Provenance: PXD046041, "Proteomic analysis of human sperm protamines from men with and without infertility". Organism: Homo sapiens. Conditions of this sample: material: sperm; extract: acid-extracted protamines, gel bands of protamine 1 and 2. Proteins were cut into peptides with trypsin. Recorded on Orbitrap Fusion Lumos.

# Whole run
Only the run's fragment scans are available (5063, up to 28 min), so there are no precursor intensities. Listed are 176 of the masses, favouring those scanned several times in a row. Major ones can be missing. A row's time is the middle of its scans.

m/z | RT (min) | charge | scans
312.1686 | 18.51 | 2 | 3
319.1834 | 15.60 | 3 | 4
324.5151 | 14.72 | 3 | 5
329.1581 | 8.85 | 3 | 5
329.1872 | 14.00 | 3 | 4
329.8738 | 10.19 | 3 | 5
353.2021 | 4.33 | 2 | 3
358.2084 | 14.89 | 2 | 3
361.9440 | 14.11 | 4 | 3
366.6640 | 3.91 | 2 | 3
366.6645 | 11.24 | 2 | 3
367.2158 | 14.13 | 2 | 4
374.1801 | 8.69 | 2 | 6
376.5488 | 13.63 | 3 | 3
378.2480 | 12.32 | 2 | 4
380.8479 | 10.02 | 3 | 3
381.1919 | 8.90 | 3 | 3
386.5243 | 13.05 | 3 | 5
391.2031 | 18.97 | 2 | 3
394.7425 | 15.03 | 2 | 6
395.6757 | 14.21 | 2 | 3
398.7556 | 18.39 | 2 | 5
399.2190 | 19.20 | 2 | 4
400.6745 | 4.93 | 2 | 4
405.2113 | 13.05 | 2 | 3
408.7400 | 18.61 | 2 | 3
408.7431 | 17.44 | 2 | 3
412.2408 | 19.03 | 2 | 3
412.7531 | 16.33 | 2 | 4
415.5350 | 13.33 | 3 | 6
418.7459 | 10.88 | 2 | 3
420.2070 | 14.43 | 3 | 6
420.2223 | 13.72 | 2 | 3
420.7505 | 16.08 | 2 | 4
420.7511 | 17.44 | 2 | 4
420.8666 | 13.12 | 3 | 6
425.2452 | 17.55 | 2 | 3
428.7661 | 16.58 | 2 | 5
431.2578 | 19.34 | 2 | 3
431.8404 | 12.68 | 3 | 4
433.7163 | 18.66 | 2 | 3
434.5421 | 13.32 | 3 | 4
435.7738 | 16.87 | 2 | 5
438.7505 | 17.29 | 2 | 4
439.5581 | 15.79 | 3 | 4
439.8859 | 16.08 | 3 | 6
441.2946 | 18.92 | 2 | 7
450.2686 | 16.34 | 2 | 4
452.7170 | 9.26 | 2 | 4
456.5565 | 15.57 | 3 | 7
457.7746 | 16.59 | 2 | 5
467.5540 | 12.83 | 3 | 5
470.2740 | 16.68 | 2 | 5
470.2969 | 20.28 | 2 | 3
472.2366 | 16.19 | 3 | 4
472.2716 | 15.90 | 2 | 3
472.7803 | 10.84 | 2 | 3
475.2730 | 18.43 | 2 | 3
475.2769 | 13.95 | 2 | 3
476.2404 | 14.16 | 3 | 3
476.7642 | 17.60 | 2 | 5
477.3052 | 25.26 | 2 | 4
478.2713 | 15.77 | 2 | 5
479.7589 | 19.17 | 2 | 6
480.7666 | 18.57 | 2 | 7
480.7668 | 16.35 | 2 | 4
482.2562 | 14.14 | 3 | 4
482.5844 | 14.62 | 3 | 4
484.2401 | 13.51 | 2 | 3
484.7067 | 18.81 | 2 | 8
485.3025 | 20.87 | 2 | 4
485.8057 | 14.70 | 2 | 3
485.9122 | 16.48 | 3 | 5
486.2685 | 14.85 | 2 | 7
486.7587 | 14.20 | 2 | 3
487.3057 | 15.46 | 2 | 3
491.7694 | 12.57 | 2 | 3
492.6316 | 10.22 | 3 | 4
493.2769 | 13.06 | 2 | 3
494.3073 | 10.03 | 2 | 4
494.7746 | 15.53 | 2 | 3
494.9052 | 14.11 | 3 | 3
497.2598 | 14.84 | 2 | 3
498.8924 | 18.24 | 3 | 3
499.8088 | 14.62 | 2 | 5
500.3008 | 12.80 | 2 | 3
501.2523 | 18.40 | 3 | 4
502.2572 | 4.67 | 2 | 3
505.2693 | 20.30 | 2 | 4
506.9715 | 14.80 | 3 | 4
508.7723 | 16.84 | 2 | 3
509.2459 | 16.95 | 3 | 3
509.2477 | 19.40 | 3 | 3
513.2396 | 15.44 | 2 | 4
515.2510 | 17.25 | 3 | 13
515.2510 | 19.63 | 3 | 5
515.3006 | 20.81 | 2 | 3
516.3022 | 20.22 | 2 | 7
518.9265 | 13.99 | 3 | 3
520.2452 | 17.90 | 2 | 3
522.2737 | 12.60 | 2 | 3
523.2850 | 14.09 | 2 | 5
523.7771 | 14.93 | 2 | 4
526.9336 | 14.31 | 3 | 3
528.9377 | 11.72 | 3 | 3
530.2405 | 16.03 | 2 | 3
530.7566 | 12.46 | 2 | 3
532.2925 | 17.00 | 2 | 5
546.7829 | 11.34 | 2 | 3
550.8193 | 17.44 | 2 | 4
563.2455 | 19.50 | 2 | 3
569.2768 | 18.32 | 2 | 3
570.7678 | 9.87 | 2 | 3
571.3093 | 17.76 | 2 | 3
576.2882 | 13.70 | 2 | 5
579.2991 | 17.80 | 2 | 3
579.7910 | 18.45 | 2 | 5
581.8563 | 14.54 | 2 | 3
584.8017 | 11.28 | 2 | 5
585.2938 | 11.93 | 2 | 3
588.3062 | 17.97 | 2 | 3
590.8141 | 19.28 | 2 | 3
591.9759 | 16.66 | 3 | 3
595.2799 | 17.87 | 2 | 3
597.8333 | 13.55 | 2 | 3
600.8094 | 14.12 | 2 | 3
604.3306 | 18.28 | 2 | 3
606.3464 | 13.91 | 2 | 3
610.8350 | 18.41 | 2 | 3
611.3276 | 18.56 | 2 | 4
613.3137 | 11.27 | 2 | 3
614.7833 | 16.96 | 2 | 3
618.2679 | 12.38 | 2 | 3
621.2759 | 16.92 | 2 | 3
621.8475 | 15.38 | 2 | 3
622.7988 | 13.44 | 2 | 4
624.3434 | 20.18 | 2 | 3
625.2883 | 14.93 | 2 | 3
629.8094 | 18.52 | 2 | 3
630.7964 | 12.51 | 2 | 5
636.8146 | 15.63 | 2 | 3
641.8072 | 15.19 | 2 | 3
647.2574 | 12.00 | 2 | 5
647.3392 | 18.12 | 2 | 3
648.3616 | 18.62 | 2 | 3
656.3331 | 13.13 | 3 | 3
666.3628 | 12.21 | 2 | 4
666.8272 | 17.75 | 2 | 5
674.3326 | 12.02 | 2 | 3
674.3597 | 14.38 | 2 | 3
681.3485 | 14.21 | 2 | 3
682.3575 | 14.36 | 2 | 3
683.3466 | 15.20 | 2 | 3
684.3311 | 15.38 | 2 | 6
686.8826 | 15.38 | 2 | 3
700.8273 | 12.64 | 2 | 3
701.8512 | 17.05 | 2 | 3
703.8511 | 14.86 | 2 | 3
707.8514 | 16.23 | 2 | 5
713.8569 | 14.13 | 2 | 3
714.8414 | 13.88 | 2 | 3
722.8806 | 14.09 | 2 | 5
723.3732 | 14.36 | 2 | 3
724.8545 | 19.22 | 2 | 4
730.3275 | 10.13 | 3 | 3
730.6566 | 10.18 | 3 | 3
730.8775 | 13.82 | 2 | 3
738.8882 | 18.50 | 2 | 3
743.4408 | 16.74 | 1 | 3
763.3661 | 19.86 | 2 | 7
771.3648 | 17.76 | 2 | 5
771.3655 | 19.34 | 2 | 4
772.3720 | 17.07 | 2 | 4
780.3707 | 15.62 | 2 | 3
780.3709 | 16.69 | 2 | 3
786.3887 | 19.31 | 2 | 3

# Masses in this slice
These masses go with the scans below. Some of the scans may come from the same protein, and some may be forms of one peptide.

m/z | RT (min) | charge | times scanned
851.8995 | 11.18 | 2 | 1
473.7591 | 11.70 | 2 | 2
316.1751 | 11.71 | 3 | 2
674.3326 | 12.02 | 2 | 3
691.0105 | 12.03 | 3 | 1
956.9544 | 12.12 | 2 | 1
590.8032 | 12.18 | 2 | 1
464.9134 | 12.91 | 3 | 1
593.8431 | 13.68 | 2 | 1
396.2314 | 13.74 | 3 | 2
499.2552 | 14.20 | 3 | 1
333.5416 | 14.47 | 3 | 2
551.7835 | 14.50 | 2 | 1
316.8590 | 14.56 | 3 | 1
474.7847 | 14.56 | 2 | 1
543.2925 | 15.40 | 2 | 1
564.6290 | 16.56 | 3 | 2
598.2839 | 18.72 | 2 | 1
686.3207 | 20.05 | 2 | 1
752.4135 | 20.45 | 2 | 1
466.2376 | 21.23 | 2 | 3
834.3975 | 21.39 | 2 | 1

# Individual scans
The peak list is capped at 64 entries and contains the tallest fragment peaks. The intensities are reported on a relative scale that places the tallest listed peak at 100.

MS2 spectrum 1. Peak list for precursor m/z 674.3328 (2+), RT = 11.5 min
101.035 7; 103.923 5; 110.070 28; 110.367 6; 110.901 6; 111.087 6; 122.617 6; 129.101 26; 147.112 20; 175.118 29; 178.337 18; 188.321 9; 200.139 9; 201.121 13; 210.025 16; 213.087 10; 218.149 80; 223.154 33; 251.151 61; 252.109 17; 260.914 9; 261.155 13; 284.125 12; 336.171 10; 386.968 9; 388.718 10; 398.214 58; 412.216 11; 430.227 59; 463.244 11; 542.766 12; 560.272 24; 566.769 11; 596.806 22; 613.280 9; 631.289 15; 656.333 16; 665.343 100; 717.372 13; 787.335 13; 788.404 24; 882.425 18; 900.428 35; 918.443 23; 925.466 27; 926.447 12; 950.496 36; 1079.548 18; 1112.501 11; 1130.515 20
Best hit: EVGHHASSIPDAK (prob. 0.90)
From: Isoform 7 of Septin-4 (SEPTIN4, O43236-7) (or a close relative)
Explained peaks: 147.112 (y1) | 218.149 (y2) | 430.227 (y4) | 717.372 (y7) | 788.404 (y8) | 925.466 (y9) | 463.244 (y9^2) | 560.272 (y11^2) | 631.289 (b6) | 918.443 (b9) | 1130.515 (b11) | 129.101 (y1-18) | 200.139 (y2-18) | 412.216 (y4-18) | 613.280 (b6-18) | 787.335 (b8-18) | 900.428 (b9-18) | 1112.501 (b11-18) | 201.121 (a2) | 213.087 (internal PD) | 110.070 (H immonium)

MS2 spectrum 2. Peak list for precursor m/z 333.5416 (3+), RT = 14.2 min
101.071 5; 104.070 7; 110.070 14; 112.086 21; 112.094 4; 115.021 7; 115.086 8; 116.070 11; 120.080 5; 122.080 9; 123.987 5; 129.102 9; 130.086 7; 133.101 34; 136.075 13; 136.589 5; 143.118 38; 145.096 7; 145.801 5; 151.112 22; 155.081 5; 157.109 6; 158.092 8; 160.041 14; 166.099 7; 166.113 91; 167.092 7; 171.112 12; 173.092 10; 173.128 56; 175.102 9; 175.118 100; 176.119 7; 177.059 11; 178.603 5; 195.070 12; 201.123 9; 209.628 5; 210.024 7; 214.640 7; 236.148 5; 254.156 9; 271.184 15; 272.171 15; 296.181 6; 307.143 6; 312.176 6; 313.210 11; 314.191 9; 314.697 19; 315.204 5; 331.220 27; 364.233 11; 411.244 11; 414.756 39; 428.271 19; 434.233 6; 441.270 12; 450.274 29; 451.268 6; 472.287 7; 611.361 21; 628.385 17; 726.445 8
Best hit: KLWLSVPR (prob. 0.45)
From: Isoform F of tRNA (cytosine(38)-C(5))-methyltransferase (TRDMT1, O14717-6), if the peptide is right
Explained peaks: 175.118 (y1) | 272.171 (y2) | 136.589 (y2^2) | 428.271 (b3) | 214.640 (b3^2) | 271.184 (b4^2) | 628.385 (b5) | 314.697 (b5^2) | 364.233 (b6^2) | 157.109 (y1-18) | 158.092 (y1-17) | 411.244 (b3-17) | 611.361 (b5-17) | 112.086 (R-17 immonium)

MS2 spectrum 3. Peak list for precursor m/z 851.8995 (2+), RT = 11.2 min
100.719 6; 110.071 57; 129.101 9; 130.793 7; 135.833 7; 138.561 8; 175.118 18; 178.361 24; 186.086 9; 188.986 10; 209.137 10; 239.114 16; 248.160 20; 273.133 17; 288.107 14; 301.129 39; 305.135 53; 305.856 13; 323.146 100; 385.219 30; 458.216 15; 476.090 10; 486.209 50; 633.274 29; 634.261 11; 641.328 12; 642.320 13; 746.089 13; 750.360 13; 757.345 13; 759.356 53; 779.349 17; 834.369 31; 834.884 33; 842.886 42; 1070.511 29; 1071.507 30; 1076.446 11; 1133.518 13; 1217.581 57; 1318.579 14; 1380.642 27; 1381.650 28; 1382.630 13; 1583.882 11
Best hit: GQHYFGQKDQQ(deam)HTK (prob. 0.50); GQHYFGQKDQ(deam)QHTK (prob. 0.45)
From: Semenogelin-2 (SEMG2, Q02383)
Explained peaks, taking the likeliest candidate: 248.160 (y2) | 385.219 (y3) | 642.320 (y5) | 757.345 (y6) | 1070.511 (y9) | 1217.581 (y10) | 1380.642 (y11) | 759.356 (y12^2) | 186.086 (b2) | 323.146 (b3) | 486.209 (b4) | 633.274 (b5) | 1318.579 (b11) | 129.101 (y1-18) | 750.360 (y12-18^2) | 305.135 (b3-18) | 458.216 (a4) | 842.886 (precursor-18^2) | 239.114 (internal HT) | 273.133 (internal HY-28) | 301.129 (internal HY) | 110.071 (H immonium) | 1071.507 (y9 iso1) | 1381.650 (y11 iso1)

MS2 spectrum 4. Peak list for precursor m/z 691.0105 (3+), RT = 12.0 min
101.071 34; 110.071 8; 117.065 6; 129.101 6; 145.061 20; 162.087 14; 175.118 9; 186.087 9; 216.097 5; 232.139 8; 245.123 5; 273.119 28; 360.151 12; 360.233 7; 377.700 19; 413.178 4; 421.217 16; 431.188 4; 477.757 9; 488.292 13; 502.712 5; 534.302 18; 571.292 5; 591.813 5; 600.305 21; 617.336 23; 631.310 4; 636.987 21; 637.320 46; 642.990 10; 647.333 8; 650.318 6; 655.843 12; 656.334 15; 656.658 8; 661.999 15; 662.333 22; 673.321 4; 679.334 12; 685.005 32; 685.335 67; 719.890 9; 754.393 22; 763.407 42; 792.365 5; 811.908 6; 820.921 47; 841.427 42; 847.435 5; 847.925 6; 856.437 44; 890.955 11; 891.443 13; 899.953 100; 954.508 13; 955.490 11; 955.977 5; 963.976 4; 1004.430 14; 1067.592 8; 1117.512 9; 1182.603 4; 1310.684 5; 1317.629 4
Best hit: SGQSADSKQDLLSHEQKGR (prob. 0.99)
From: Semenogelin-2 (SEMG2, Q02383)
Explained peaks: 175.118 (y1) | 232.139 (y2) | 360.233 (y3) | 488.292 (y4) | 617.336 (y5) | 754.393 (y6) | 377.700 (y6^2) | 841.427 (y7) | 421.217 (y7^2) | 954.508 (y8) | 477.757 (y8^2) | 1067.592 (y9) | 534.302 (y9^2) | 591.813 (y10^2) | 1310.684 (y11) | 655.843 (y11^2) | 719.890 (y12^2) | 763.407 (y13^2) | 820.921 (y14^2) | 856.437 (y15^2) | 899.953 (y16^2) | 963.976 (y17^2) | 642.990 (y17^3) | 661.999 (y18^3) | 145.061 (b2) | 273.119 (b3) | 360.151 (b4) | 431.188 (b5) | 1004.430 (b10) | 502.712 (b10^2) | 1117.512 (b11) | 1317.629 (b13) | 792.365 (b15^2) | 600.305 (y5-17) | 647.333 (y11-17^2) | 811.908 (y14-18^2) | 847.435 (y15-18^2) | 847.925 (y15-17^2) | 890.955 (y16-18^2) | 891.443 (y16-17^2) | 413.178 (b5-18) | 650.318 (b13-18^2) | 117.065 (a2) | 245.123 (a3) | 685.005 (precursor-18^3) | 685.335 (precursor-17^3) | 186.087 (internal GQ) | 216.097 (internal QS) | 101.071 (Q immonium) | 110.071 (H immonium) | 662.333 (y18^3 iso1)

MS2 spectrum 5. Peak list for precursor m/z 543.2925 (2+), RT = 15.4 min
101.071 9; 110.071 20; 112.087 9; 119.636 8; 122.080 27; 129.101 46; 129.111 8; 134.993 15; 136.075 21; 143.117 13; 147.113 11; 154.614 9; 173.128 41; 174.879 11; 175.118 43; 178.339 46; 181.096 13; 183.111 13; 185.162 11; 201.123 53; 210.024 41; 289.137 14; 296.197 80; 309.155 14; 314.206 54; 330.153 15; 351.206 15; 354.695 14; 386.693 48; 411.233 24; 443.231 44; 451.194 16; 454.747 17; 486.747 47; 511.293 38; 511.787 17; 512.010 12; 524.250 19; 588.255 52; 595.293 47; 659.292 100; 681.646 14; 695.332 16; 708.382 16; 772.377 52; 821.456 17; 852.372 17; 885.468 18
Best hit: LSLLAHM(ox)ER (prob. 0.99)
From: Spermatogenesis-associated protein 45 (SPATA45, Q537H7)
Explained peaks: 175.118 (y1) | 451.194 (y3) | 588.255 (y4) | 659.292 (y5) | 330.153 (y5^2) | 772.377 (y6) | 386.693 (y6^2) | 885.468 (y7) | 443.231 (y7^2) | 486.747 (y8^2) | 201.123 (b2) | 314.206 (b3) | 595.293 (y5-64) | 708.382 (y6-64) | 354.695 (y6-64^2) | 821.456 (y7-64) | 411.233 (y7-64^2) | 183.111 (b2-18) | 296.197 (b3-18) | 173.128 (a2) | 511.293 (precursor-64^2) | 110.071 (H immonium) | 112.087 (R-17 immonium)

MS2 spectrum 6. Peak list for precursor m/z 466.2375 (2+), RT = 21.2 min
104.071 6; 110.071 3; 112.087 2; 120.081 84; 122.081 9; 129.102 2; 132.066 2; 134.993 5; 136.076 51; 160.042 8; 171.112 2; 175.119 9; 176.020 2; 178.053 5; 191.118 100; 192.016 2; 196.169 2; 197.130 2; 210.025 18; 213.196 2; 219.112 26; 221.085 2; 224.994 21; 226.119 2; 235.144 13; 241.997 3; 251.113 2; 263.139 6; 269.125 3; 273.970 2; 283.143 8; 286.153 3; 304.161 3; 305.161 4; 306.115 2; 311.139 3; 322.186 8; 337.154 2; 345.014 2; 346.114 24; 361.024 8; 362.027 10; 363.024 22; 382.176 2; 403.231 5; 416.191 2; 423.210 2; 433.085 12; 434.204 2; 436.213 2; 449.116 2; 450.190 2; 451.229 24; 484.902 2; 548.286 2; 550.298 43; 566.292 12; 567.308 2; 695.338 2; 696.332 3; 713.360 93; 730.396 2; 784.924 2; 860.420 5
Best hit: AFYVERF (prob. 0.99)
From: Cilia- and flagella-associated protein 141 (CFAP141, Q5VU69)
Explained peaks: 322.186 (y2) | 451.229 (y3) | 550.298 (y4) | 713.360 (y5) | 860.420 (y6) | 219.112 (b2) | 382.176 (b3) | 305.161 (y2-17) | 434.204 (y3-17) | 696.332 (y5-17) | 191.118 (a2) | 235.144 (internal YV-28) | 263.139 (internal YV) | 283.143 (internal FY-28) | 286.153 (internal ER) | 311.139 (internal FY) | 548.286 (internal YVER) | 112.087 (R-17 immonium) | 120.081 (F immonium) | 136.076 (Y immonium)

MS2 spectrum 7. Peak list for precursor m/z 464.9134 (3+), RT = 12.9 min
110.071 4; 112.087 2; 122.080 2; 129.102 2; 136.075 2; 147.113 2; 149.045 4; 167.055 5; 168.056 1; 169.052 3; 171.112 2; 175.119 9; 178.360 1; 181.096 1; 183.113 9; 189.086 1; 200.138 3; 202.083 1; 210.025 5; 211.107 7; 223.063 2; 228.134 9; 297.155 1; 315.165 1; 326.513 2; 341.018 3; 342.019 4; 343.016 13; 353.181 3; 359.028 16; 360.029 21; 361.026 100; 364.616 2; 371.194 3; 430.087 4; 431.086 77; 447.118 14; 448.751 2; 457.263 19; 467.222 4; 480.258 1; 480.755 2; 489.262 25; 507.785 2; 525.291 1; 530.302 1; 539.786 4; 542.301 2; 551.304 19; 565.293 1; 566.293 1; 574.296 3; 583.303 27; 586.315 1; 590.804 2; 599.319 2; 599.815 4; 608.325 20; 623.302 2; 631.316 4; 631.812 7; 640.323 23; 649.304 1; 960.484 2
Best hit: LNSTPTITSM(ox)RR (prob. 0.99)
From: Cilia- and flagella-associated protein 276 (CFAP276, Q5T5A4)
Explained peaks: 175.119 (y1) | 489.262 (y8^2) | 539.786 (y9^2) | 583.303 (y10^2) | 640.323 (y11^2) | 228.134 (b2) | 315.165 (b3) | 649.304 (y5-17) | 960.484 (y8-17) | 457.263 (y8-64^2) | 480.258 (y8-18^2) | 507.785 (y9-64^2) | 551.304 (y10-64^2) | 574.296 (y10-18^2) | 608.325 (y11-64^2) | 631.316 (y11-18^2) | 631.812 (y11-17^2) | 211.107 (b2-17) | 297.155 (b3-18) | 200.138 (a2) | 112.087 (R-17 immonium)

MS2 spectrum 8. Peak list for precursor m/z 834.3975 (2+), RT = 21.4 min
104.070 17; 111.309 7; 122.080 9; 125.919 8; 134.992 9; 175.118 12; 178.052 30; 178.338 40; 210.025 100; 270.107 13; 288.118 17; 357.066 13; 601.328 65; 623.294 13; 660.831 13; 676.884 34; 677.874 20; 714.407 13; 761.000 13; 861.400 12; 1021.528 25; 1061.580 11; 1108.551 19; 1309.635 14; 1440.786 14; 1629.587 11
Best hit: (ac)-TSGANSSGSYLPSEIR (prob. 0.90)
From: Coiled-coil domain-containing protein 196 (CCDC196, A0A1B0GTZ2)
Explained peaks: 175.118 (y1) | 601.328 (y5) | 714.407 (y6) | 1021.528 (y9) | 1108.551 (y10) | 1309.635 (y12) | 288.118 (b3) | 270.107 (b3-18)

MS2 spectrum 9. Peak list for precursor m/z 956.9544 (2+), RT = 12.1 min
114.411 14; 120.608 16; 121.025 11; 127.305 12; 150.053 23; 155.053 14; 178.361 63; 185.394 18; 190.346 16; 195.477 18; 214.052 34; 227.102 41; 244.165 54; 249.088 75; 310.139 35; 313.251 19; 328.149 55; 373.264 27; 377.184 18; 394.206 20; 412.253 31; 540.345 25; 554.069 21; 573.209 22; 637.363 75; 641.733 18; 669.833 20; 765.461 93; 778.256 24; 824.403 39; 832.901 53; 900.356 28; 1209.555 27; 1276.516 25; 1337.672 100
Best hit: TM(ox)PETPTGDSDPQPAPKK (prob. 0.60)
From: Sperm protein associated with the nucleus on the X chromosome B1 (SPANXB1, Q9NS25), if the peptide is right
Explained peaks: 540.345 (y5) | 765.461 (y7) | 1337.672 (y13) | 832.901 (y16^2) | 249.088 (b2) | 824.403 (y16-17^2) | 310.139 (internal PET-18) | 328.149 (internal PET) | 394.206 (internal PQPA) | 573.209 (internal PTGDSD)

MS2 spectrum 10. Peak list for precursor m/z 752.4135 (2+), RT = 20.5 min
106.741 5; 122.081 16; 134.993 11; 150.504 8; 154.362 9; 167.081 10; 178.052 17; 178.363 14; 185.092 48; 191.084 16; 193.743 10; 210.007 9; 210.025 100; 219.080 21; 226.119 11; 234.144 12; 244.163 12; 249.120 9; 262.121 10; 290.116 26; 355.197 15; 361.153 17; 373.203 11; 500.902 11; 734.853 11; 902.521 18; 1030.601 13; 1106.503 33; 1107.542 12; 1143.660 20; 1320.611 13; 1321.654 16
Best hit: M(ox)AAALQSNIQLISK (prob. 0.90)
From: Fibrous sheath-interacting protein 2 (FSIP2, Q5CZC0)
Explained peaks: 234.144 (y2) | 902.521 (y8) | 1030.601 (y9) | 1143.660 (y10) | 219.080 (b2) | 290.116 (b3) | 361.153 (b4) | 226.119 (b3-64) | 191.084 (a2) | 262.121 (a3)

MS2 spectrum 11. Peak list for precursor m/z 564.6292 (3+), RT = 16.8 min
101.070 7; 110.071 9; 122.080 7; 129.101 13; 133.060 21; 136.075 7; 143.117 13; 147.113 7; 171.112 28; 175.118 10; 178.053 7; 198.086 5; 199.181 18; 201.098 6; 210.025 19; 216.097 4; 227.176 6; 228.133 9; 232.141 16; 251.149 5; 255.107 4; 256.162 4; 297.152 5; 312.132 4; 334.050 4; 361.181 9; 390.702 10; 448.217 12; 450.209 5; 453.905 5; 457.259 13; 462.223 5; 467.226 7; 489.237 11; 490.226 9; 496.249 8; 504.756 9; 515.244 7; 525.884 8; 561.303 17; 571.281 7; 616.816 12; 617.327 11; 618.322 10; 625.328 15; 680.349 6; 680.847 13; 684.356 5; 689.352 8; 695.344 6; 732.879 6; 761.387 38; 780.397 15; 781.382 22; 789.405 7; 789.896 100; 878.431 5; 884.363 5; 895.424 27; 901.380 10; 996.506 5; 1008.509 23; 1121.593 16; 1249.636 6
Best hit: LGQNGTAITFINNNSK (prob. 0.85)
From: Probable ATP-dependent RNA helicase DDX59 (DDX59, Q5T1V6)
Explained peaks: 147.113 (y1) | 462.223 (y4) | 689.352 (y6) | 1121.593 (y10) | 561.303 (y10^2) | 761.387 (y14^2) | 789.896 (y15^2) | 171.112 (b2) | 571.281 (b6) | 129.101 (y1-18) | 781.382 (y15-17^2) | 143.117 (a2) | 101.070 (Q immonium)

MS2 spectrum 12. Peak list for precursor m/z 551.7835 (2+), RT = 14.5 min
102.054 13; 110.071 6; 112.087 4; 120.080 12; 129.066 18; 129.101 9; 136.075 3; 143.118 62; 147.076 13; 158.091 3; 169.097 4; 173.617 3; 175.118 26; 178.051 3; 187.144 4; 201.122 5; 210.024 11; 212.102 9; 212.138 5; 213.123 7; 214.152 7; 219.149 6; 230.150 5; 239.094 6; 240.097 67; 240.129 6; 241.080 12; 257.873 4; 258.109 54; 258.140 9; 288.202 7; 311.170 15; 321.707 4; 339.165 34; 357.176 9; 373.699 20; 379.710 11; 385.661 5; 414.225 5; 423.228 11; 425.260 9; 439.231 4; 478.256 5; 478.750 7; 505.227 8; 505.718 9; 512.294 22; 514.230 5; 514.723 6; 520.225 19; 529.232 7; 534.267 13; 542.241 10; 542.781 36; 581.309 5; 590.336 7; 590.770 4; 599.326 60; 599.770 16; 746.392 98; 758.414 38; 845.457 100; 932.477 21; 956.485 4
Best hit: EQVFSSHIR (prob. 0.99)
From: Piercer of microtubule wall 2 protein (PIERCE2, H3BRN8)
Explained peaks: 175.118 (y1) | 288.202 (y2) | 425.260 (y3) | 512.294 (y4) | 599.326 (y5) | 746.392 (y6) | 373.699 (y6^2) | 845.457 (y7) | 423.228 (y7^2) | 258.109 (b2) | 357.176 (b3) | 158.091 (y1-17) | 581.309 (y5-18) | 414.225 (y7-18^2) | 956.485 (y8-17) | 478.256 (y8-18^2) | 478.750 (y8-17^2) | 240.097 (b2-18) | 241.080 (b2-17) | 339.165 (b3-18) | 102.054 (a1) | 542.781 (precursor-18^2) | 110.071 (H immonium) | 112.087 (R-17 immonium) | 120.080 (F immonium)

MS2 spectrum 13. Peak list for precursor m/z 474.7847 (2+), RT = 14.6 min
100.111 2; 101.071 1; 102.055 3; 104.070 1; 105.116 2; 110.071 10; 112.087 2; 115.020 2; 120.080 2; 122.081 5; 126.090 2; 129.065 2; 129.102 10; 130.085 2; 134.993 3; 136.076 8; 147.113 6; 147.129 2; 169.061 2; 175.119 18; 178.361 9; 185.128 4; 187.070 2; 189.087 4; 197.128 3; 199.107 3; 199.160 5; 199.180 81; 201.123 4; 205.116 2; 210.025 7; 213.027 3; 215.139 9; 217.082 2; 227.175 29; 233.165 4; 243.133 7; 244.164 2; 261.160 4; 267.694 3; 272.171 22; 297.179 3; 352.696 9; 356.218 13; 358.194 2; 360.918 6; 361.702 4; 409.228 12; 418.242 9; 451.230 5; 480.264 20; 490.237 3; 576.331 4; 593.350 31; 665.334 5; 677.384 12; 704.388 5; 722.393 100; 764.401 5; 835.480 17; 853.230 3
Best hit: IIELAHPR (prob. 0.99)
From: Sperm microtubule associated protein 2-like (SPMAP2L, P0DJG4)
Explained peaks: 175.119 (y1) | 272.171 (y2) | 409.228 (y3) | 480.264 (y4) | 593.350 (y5) | 297.179 (y5^2) | 722.393 (y6) | 361.702 (y6^2) | 835.480 (y7) | 418.242 (y7^2) | 227.175 (b2) | 356.218 (b3) | 704.388 (y6-18) | 352.696 (y6-18^2) | 199.180 (a2) | 185.128 (internal LA) | 215.139 (internal IE-28) | 243.133 (internal IE) | 451.230 (internal ELAH) | 102.055 (E immonium) | 110.071 (H immonium) | 112.087 (R-17 immonium)

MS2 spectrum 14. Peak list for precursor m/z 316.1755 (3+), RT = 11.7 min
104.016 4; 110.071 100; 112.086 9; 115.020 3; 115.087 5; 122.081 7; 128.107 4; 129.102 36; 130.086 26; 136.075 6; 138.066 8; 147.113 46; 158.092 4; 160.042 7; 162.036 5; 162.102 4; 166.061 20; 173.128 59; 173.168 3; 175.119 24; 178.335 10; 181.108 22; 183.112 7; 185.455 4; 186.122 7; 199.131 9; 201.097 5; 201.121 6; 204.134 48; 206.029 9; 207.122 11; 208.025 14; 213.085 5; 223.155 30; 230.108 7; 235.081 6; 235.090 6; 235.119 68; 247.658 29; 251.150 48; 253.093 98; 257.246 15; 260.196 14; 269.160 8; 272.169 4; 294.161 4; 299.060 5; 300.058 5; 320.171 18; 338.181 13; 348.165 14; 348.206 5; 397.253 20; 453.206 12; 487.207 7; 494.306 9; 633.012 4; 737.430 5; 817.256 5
Best hit: SLHDPHLK (prob. 0.99)
From: Fibrous sheath-interacting protein 2 (FSIP2, Q5CZC0)
Explained peaks: 147.113 (y1) | 260.196 (y2) | 397.253 (y3) | 199.131 (y3^2) | 494.306 (y4) | 247.658 (y4^2) | 201.121 (b2) | 338.181 (b3) | 453.206 (b4) | 129.102 (y1-18) | 130.086 (y1-17) | 183.112 (b2-18) | 320.171 (b3-18) | 173.128 (a2) | 110.071 (H immonium)

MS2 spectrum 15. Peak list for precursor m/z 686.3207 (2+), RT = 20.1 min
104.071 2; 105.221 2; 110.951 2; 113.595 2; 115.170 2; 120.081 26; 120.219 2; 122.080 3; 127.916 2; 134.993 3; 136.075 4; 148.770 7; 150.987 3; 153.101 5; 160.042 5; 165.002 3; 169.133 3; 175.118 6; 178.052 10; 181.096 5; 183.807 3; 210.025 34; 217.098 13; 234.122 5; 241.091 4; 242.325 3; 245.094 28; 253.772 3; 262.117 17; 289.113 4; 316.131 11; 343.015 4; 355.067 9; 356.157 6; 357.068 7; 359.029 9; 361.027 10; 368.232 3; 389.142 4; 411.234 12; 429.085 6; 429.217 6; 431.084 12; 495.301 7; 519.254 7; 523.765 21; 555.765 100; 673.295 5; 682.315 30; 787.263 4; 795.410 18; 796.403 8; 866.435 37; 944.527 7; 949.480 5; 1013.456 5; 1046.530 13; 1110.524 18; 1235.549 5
Best hit: FNPM(ox)AIYENTR (prob. 0.99)
From: Lysozyme-like protein 4 (LYZL4, Q96KX0)
Explained peaks: 175.118 (y1) | 519.254 (y4) | 682.315 (y5) | 866.435 (y7) | 1110.524 (y9) | 555.765 (y9^2) | 262.117 (b2) | 1046.530 (y9-64) | 523.765 (y9-64^2) | 245.094 (b2-17) | 673.295 (b6-17) | 234.122 (a2) | 316.131 (internal PM(ox)A) | 429.217 (internal PM(ox)AI) | 120.081 (F immonium) | 136.075 (Y immonium)

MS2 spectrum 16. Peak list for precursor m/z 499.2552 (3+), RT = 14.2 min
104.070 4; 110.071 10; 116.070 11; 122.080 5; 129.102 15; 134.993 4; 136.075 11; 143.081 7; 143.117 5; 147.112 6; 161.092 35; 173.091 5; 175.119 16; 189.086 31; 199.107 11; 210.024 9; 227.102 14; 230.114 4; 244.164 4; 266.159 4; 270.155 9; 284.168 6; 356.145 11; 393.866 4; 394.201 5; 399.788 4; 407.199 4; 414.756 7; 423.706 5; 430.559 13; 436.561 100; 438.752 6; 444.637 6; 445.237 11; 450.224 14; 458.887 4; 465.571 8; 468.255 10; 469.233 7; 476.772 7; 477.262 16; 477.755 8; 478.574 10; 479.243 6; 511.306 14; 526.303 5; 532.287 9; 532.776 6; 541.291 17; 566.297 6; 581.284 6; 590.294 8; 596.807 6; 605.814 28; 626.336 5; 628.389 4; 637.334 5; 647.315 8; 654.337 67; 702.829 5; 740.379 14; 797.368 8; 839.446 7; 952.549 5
Best hit: TSPEELVNDHARK (prob. 0.99)
From: Sperm protein associated with the nucleus on the X chromosome D (SPANXD, Q9BXN6)
Explained peaks: 147.112 (y1) | 511.306 (y4) | 626.336 (y5) | 740.379 (y6) | 839.446 (y7) | 476.772 (y8^2) | 541.291 (y9^2) | 605.814 (y10^2) | 654.337 (y11^2) | 436.561 (y11^3) | 465.571 (y12^3) | 189.086 (b2) | 129.102 (y1-18) | 468.255 (y8-17^2) | 532.287 (y9-18^2) | 532.776 (y9-17^2) | 596.807 (y10-18^2) | 161.092 (a2) | 356.145 (internal PEE) | 110.071 (H immonium)

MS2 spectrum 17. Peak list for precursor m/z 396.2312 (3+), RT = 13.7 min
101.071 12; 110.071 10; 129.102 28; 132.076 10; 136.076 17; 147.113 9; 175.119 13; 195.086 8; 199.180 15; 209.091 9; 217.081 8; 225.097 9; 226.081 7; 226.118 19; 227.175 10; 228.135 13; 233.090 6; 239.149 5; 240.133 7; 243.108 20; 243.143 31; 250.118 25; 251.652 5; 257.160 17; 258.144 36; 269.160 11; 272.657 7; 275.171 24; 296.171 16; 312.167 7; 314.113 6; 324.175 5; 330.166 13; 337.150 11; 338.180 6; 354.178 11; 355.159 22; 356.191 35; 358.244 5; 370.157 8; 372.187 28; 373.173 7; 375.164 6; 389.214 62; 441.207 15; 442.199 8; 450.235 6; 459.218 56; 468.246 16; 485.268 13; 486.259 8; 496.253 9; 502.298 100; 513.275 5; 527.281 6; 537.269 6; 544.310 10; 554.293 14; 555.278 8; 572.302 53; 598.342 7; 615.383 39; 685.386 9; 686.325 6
Best hit: NKSEILLNQK (prob. 0.99)
From: Cilia- and flagella-associated protein 276 (CFAP276, Q5T5A4)
Explained peaks: 147.113 (y1) | 275.171 (y2) | 389.214 (y3) | 502.298 (y4) | 251.652 (y4^2) | 615.383 (y5) | 243.143 (b2) | 459.218 (b4) | 572.302 (b5) | 685.386 (b6) | 129.102 (y1-18) | 257.160 (y2-18) | 258.144 (y2-17) | 372.187 (y3-17) | 485.268 (y4-17) | 226.118 (b2-17) | 312.167 (b3-18) | 441.207 (b4-18) | 554.293 (b5-18) | 555.278 (b5-17) | 544.310 (a5) | 199.180 (internal IL-28) | 217.081 (internal SE) | 227.175 (internal IL) | 228.135 (internal LN) | 243.108 (internal NQ) | 330.166 (internal SEI) | 356.191 (internal LNQ) | 101.071 (Q immonium)

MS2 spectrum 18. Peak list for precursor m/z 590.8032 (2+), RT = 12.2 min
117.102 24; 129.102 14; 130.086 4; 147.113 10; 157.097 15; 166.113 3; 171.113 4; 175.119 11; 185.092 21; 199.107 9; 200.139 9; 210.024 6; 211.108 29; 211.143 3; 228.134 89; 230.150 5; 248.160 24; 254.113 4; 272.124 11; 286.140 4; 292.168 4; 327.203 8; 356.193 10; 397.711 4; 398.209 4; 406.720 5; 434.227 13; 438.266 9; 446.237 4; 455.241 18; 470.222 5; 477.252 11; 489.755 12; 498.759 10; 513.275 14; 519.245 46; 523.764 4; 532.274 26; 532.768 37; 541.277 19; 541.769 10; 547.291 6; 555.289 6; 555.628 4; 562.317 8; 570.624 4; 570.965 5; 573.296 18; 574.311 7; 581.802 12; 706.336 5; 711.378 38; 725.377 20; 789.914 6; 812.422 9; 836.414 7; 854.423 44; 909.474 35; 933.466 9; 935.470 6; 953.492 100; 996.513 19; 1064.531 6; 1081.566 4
Best hit: SPSPTPTPGPSR (prob. 0.99)
From: Histone H3-like centromeric protein A (CENPA, P49450)
Explained peaks: 175.119 (y1) | 513.275 (y5) | 711.378 (y7) | 356.193 (y7^2) | 812.422 (y8) | 406.720 (y8^2) | 909.474 (y9) | 455.241 (y9^2) | 996.513 (y10) | 498.759 (y10^2) | 547.291 (y11^2) | 185.092 (b2) | 272.124 (b3) | 470.222 (b5) | 398.209 (y4-18) | 397.711 (y8-18^2) | 446.237 (y9-18^2) | 489.755 (y10-18^2) | 254.113 (b3-18) | 157.097 (a2) | 581.802 (precursor-18^2) | 286.140 (internal SPT)
Another precursor seems to contribute: VQVEYKGETK, charge 2, m/z 590.81; its peaks: 147.113 (y1) | 228.134 (b2) | 248.160 (y2) | 327.203 (b3) | 434.227 (y4) | 562.317 (y5) | 854.423 (y7) | 933.466 (b8) | 953.492 (y8)

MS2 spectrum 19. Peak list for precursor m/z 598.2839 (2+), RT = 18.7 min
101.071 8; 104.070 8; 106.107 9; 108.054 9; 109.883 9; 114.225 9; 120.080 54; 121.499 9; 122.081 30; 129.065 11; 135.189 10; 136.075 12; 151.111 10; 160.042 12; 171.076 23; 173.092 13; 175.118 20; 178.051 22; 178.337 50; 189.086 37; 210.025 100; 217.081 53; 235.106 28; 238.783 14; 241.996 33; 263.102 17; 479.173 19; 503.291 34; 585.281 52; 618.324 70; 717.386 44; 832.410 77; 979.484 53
Best hit: TDFDVDSQIR (prob. 0.99)
From: Cilia- and flagella-associated protein 44 (CFAP44, Q96MT7)
Explained peaks: 175.118 (y1) | 503.291 (y4) | 618.324 (y5) | 717.386 (y6) | 832.410 (y7) | 979.484 (y8) | 217.081 (b2) | 479.173 (b4) | 189.086 (a2) | 235.106 (internal DF-28) | 263.102 (internal DF) | 101.071 (Q immonium) | 120.080 (F immonium)

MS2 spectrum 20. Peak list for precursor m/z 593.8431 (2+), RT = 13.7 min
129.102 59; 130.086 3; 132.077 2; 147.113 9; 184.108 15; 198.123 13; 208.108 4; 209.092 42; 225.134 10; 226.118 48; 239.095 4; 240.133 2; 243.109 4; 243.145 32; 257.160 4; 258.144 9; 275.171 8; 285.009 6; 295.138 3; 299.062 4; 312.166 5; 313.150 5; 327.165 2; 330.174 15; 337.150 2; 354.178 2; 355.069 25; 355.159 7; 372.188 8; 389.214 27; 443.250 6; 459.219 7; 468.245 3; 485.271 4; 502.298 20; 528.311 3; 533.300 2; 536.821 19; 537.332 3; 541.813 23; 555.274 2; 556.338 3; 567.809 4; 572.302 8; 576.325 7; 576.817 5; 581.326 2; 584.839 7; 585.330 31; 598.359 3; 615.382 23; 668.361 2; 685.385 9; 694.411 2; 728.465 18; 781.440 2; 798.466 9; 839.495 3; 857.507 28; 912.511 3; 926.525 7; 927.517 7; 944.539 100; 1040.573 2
Same neutral mass as scan 17, at another charge and at about the same time. Shared peaks include that scan's b4, b5, b6, y1, y2, y3, y4 and y5.
Best hit: NKSEILLNQK (prob. 0.99)
From: Cilia- and flagella-associated protein 276 (CFAP276, Q5T5A4)
Explained peaks: 147.113 (y1) | 275.171 (y2) | 389.214 (y3) | 502.298 (y4) | 615.382 (y5) | 728.465 (y6) | 857.507 (y7) | 944.539 (y8) | 536.821 (y9^2) | 243.145 (b2) | 330.174 (b3) | 459.219 (b4) | 572.302 (b5) | 685.385 (b6) | 798.466 (b7) | 912.511 (b8) | 1040.573 (b9) | 129.102 (y1-18) | 130.086 (y1-17) | 257.160 (y2-18) | 258.144 (y2-17) | 372.188 (y3-17) | 485.271 (y4-17) | 598.359 (y5-17) | 839.495 (y7-18) | 926.525 (y8-18) | 927.517 (y8-17) | 528.311 (y9-17^2) | 225.134 (b2-18) | 226.118 (b2-17) | 312.166 (b3-18) | 313.150 (b3-17) | 555.274 (b5-17) | 668.361 (b6-17) | 781.440 (b7-17) | 584.839 (precursor-18^2) | 585.330 (precursor-17^2) | 243.109 (internal NQ) | 443.250 (internal SEIL)

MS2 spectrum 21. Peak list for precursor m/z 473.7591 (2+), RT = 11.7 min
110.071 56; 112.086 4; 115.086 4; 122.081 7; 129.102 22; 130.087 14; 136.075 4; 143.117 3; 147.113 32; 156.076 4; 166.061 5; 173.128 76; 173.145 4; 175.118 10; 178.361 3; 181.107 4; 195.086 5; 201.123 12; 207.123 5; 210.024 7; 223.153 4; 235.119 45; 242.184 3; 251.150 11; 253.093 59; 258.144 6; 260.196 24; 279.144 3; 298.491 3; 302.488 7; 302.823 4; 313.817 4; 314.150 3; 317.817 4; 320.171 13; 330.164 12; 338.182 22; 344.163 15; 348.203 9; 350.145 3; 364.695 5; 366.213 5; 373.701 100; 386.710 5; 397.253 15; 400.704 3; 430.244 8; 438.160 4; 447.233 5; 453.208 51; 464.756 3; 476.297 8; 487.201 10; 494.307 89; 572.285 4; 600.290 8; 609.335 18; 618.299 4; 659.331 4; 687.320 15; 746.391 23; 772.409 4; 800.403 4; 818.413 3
The same neutral mass as scan 14, at another charge and at about the same time. Shared peaks include that scan's b2, b3, b4, y1, y2, y3 and y4.
Best hit: SLHDPHLK (prob. 0.99)
From: Fibrous sheath-interacting protein 2 (FSIP2, Q5CZC0)
Explained peaks: 147.113 (y1) | 260.196 (y2) | 397.253 (y3) | 494.307 (y4) | 609.335 (y5) | 746.391 (y6) | 373.701 (y6^2) | 430.244 (y7^2) | 201.123 (b2) | 338.182 (b3) | 453.208 (b4) | 687.320 (b6) | 344.163 (b6^2) | 800.403 (b7) | 400.704 (b7^2) | 129.102 (y1-18) | 130.087 (y1-17) | 242.184 (y2-18) | 476.297 (y4-18) | 364.695 (y6-18^2) | 320.171 (b3-18) | 173.128 (a2) | 772.409 (a7) | 464.756 (precursor-18^2) | 207.123 (internal PH-28) | 223.153 (internal LH-28) | 235.119 (internal PH) | 251.150 (internal LH) | 253.093 (internal HD) | 348.203 (internal PHL) | 350.145 (internal HDP) | 487.201 (internal HDPH) | 110.071 (H immonium)

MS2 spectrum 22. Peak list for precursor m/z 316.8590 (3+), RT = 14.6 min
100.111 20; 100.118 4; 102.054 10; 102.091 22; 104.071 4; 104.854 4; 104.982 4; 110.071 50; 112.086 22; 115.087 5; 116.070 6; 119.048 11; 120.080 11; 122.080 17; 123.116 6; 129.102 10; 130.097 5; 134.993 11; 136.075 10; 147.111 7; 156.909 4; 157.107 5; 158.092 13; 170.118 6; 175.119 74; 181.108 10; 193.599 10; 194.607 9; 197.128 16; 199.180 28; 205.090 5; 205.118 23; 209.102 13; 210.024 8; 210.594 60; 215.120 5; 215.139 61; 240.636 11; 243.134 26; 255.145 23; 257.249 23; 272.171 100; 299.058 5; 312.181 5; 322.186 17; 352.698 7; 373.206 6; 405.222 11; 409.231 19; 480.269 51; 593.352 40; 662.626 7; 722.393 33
Same neutral mass as scan 13, in a different charge state and at about the same time. Shared peaks include that scan's y1, y2, y3, y4, y5 and y6.
Best hit: IIELAHPR (prob. 0.99)
From: Sperm microtubule associated protein 2-like (SPMAP2L, P0DJG4)
Explained peaks: 175.119 (y1) | 272.171 (y2) | 409.231 (y3) | 205.118 (y3^2) | 480.269 (y4) | 240.636 (y4^2) | 593.352 (y5) | 722.393 (y6) | 157.107 (y1-18) | 158.092 (y1-17) | 255.145 (y2-17) | 352.698 (y6-18^2) | 199.180 (a2) | 181.108 (internal AH-28) | 209.102 (internal AH) | 215.139 (internal IE-28) | 243.134 (internal IE) | 322.186 (internal LAH) | 102.054 (E immonium) | 110.071 (H immonium) | 112.086 (R-17 immonium)

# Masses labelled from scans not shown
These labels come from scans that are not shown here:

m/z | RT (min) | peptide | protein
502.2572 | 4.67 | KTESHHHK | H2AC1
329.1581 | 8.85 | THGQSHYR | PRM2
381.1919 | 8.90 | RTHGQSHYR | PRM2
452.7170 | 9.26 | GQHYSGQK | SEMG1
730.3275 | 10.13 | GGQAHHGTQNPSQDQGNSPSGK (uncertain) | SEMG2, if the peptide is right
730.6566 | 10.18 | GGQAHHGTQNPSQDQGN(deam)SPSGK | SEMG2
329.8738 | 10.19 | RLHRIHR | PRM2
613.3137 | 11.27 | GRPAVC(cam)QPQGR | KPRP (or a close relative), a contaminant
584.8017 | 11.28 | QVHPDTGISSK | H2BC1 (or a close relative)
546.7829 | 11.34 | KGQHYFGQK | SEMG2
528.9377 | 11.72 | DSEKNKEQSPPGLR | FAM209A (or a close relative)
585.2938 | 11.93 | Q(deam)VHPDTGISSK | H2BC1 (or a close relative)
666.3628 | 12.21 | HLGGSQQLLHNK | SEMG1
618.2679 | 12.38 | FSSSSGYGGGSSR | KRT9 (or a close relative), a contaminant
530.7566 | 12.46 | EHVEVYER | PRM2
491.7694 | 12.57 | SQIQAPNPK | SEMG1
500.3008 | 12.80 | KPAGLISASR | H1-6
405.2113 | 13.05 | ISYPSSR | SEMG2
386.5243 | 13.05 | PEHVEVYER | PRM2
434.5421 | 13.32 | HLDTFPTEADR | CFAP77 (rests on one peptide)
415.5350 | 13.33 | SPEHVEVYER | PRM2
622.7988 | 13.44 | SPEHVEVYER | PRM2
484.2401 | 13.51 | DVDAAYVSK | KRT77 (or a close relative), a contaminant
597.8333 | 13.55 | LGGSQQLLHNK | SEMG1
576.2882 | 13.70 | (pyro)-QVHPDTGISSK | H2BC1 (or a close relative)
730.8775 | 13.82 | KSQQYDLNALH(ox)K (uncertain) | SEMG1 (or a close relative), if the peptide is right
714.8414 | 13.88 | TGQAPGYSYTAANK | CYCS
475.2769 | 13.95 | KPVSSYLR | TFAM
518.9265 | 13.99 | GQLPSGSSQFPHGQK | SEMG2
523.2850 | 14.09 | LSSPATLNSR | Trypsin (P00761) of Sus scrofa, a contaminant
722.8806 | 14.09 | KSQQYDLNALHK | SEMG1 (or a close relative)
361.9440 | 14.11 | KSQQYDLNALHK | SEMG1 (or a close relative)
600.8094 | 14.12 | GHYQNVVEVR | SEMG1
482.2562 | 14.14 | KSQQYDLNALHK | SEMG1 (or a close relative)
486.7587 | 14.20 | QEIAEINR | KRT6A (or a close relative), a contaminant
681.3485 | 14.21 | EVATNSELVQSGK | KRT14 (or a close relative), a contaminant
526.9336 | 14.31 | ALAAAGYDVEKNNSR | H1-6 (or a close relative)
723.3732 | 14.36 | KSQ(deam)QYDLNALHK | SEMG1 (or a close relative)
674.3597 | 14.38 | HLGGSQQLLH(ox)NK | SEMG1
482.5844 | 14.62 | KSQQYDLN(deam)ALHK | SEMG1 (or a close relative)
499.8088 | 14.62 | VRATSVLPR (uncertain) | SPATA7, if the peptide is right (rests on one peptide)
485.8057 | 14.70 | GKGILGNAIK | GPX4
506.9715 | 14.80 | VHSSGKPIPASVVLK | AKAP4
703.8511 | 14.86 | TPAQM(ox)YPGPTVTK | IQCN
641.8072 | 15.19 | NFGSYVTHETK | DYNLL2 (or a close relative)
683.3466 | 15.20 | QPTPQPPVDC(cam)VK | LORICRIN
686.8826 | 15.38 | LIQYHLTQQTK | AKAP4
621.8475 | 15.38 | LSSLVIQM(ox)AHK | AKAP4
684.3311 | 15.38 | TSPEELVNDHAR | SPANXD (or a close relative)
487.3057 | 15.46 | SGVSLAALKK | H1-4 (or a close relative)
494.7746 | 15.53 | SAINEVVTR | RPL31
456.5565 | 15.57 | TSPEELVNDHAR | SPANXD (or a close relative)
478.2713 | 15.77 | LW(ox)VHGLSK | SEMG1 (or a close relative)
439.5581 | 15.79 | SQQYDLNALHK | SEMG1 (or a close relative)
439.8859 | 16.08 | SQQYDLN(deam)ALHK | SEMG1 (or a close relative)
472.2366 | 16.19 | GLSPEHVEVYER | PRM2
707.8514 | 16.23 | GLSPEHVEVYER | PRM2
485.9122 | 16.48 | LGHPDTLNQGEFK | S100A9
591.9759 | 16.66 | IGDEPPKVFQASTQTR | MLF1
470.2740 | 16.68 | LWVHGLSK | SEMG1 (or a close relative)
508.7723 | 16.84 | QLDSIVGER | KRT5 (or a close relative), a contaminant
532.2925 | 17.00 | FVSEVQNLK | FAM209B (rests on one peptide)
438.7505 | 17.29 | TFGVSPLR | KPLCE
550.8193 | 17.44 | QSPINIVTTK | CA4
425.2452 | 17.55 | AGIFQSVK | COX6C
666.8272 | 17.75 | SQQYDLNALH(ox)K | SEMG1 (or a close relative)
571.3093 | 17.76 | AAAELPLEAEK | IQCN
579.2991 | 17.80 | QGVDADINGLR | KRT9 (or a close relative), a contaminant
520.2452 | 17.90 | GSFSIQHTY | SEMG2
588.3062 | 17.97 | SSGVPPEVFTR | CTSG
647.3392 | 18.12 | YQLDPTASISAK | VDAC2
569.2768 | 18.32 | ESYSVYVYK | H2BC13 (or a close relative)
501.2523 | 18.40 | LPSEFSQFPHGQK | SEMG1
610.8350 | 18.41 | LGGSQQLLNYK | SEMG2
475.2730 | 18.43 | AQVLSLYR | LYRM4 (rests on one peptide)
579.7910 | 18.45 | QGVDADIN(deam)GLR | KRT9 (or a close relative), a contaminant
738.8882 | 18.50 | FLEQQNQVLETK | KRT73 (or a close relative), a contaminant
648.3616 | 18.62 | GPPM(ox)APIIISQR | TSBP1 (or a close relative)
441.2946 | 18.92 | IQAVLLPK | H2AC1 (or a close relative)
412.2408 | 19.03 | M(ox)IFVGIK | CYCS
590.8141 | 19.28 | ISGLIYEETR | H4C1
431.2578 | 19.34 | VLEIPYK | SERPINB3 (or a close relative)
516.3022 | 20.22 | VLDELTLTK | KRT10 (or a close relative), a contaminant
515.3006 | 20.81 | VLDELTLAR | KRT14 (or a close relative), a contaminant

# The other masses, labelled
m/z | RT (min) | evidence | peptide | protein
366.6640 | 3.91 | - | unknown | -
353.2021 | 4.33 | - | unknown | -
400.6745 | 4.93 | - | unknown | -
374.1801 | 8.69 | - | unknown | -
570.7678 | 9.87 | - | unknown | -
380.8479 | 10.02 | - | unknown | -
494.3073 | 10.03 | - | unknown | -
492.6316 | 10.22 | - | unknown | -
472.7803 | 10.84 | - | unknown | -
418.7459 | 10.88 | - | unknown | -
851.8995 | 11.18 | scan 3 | GQHYFGQKDQQ(deam)HTK (site uncertain) | SEMG2
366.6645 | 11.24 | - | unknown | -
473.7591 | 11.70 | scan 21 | SLHDPHLK | FSIP2
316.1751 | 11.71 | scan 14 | SLHDPHLK | FSIP2
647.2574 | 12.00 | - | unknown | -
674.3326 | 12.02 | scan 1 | EVGHHASSIPDAK | SEPTIN4 (or a close relative)
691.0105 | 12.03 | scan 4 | SGQSADSKQDLLSHEQKGR | SEMG2
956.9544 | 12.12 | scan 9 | TM(ox)PETPTGDSDPQPAPKK (uncertain) | SPANXB1, if the peptide is right
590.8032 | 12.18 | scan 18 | SPSPTPTPGPSR | CENPA
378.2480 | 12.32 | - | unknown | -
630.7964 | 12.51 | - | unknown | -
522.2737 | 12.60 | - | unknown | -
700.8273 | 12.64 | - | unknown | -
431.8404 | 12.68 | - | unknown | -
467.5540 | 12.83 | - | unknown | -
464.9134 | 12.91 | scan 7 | LNSTPTITSM(ox)RR | CFAP276
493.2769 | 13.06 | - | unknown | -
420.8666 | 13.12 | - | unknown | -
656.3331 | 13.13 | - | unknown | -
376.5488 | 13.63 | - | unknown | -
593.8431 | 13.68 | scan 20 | NKSEILLNQK | CFAP276
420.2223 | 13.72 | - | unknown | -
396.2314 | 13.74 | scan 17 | NKSEILLNQK | CFAP276
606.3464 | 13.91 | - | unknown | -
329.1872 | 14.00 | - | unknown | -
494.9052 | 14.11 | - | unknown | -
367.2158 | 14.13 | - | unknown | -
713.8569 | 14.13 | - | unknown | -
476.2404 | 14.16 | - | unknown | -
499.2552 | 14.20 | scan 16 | TSPEELVNDHARK | SPANXD
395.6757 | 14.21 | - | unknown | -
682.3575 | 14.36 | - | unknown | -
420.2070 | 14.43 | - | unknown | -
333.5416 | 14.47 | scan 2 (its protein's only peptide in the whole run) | KLWLSVPR (only a guess) | TRDMT1, if the peptide is right (rests on one peptide)
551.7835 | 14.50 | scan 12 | EQVFSSHIR | PIERCE2
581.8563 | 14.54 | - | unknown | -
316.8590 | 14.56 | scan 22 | IIELAHPR | SPMAP2L
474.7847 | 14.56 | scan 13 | IIELAHPR | SPMAP2L
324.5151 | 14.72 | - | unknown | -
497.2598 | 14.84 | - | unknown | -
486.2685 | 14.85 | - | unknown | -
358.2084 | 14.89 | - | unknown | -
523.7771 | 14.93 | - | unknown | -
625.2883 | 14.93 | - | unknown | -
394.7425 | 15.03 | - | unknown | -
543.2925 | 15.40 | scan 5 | LSLLAHM(ox)ER | SPATA45
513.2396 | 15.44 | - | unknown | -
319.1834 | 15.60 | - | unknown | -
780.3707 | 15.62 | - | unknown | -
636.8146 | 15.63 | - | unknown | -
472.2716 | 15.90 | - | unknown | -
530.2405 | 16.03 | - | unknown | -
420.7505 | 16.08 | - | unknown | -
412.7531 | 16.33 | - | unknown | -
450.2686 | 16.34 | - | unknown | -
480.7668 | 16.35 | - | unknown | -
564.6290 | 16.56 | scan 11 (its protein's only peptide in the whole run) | LGQNGTAITFINNNSK | DDX59 (rests on one peptide)
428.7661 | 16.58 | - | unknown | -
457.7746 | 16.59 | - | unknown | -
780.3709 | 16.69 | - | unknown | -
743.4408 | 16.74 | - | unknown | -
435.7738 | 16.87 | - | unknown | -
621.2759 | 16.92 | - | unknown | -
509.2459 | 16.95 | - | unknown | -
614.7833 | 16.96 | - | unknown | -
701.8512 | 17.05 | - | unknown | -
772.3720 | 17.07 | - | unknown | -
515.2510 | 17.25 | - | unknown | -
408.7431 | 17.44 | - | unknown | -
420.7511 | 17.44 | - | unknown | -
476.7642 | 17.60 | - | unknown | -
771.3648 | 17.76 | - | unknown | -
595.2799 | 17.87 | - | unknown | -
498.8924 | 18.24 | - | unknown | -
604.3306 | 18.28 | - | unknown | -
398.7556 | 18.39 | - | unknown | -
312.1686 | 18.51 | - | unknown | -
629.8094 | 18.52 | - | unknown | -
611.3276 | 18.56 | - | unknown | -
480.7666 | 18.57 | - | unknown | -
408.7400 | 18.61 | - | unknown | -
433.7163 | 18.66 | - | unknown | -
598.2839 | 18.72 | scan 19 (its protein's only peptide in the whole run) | TDFDVDSQIR | CFAP44 (rests on one peptide)
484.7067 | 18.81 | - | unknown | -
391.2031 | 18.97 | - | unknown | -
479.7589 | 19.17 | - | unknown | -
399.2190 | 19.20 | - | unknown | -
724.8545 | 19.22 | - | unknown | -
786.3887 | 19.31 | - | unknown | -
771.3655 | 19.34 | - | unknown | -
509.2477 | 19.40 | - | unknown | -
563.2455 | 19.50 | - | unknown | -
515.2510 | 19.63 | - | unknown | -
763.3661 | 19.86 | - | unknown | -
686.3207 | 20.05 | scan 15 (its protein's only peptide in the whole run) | FNPM(ox)AIYENTR | LYZL4 (rests on one peptide)
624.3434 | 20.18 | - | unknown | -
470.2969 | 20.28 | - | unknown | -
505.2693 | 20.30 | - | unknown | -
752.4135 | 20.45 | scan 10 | M(ox)AAALQSNIQLISK | FSIP2
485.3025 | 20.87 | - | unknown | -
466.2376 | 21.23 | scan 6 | AFYVERF | CFAP141
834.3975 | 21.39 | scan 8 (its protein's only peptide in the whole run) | (ac)-TSGANSSGSYLPSEIR | CCDC196 (rests on one peptide)
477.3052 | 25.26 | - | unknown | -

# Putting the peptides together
- Scans 3 and 4: 2 peptides of Semenogelin-2 (SEMG2, Q02383). These scans cover residues 45-58 and 527-545 of its 582 residues.
- Scans 7, 17 and 20: 2 peptides of Cilia- and flagella-associated protein 276 (CFAP276, Q5T5A4). These scans cover residues 47-58 and 89-98 of its 169 residues.
- Scans 10, 14 and 21: 2 peptides of Fibrous sheath-interacting protein 2 (FSIP2, Q5CZC0). These scans cover residues 99-106 and 1472-1485 of its 6907 residues.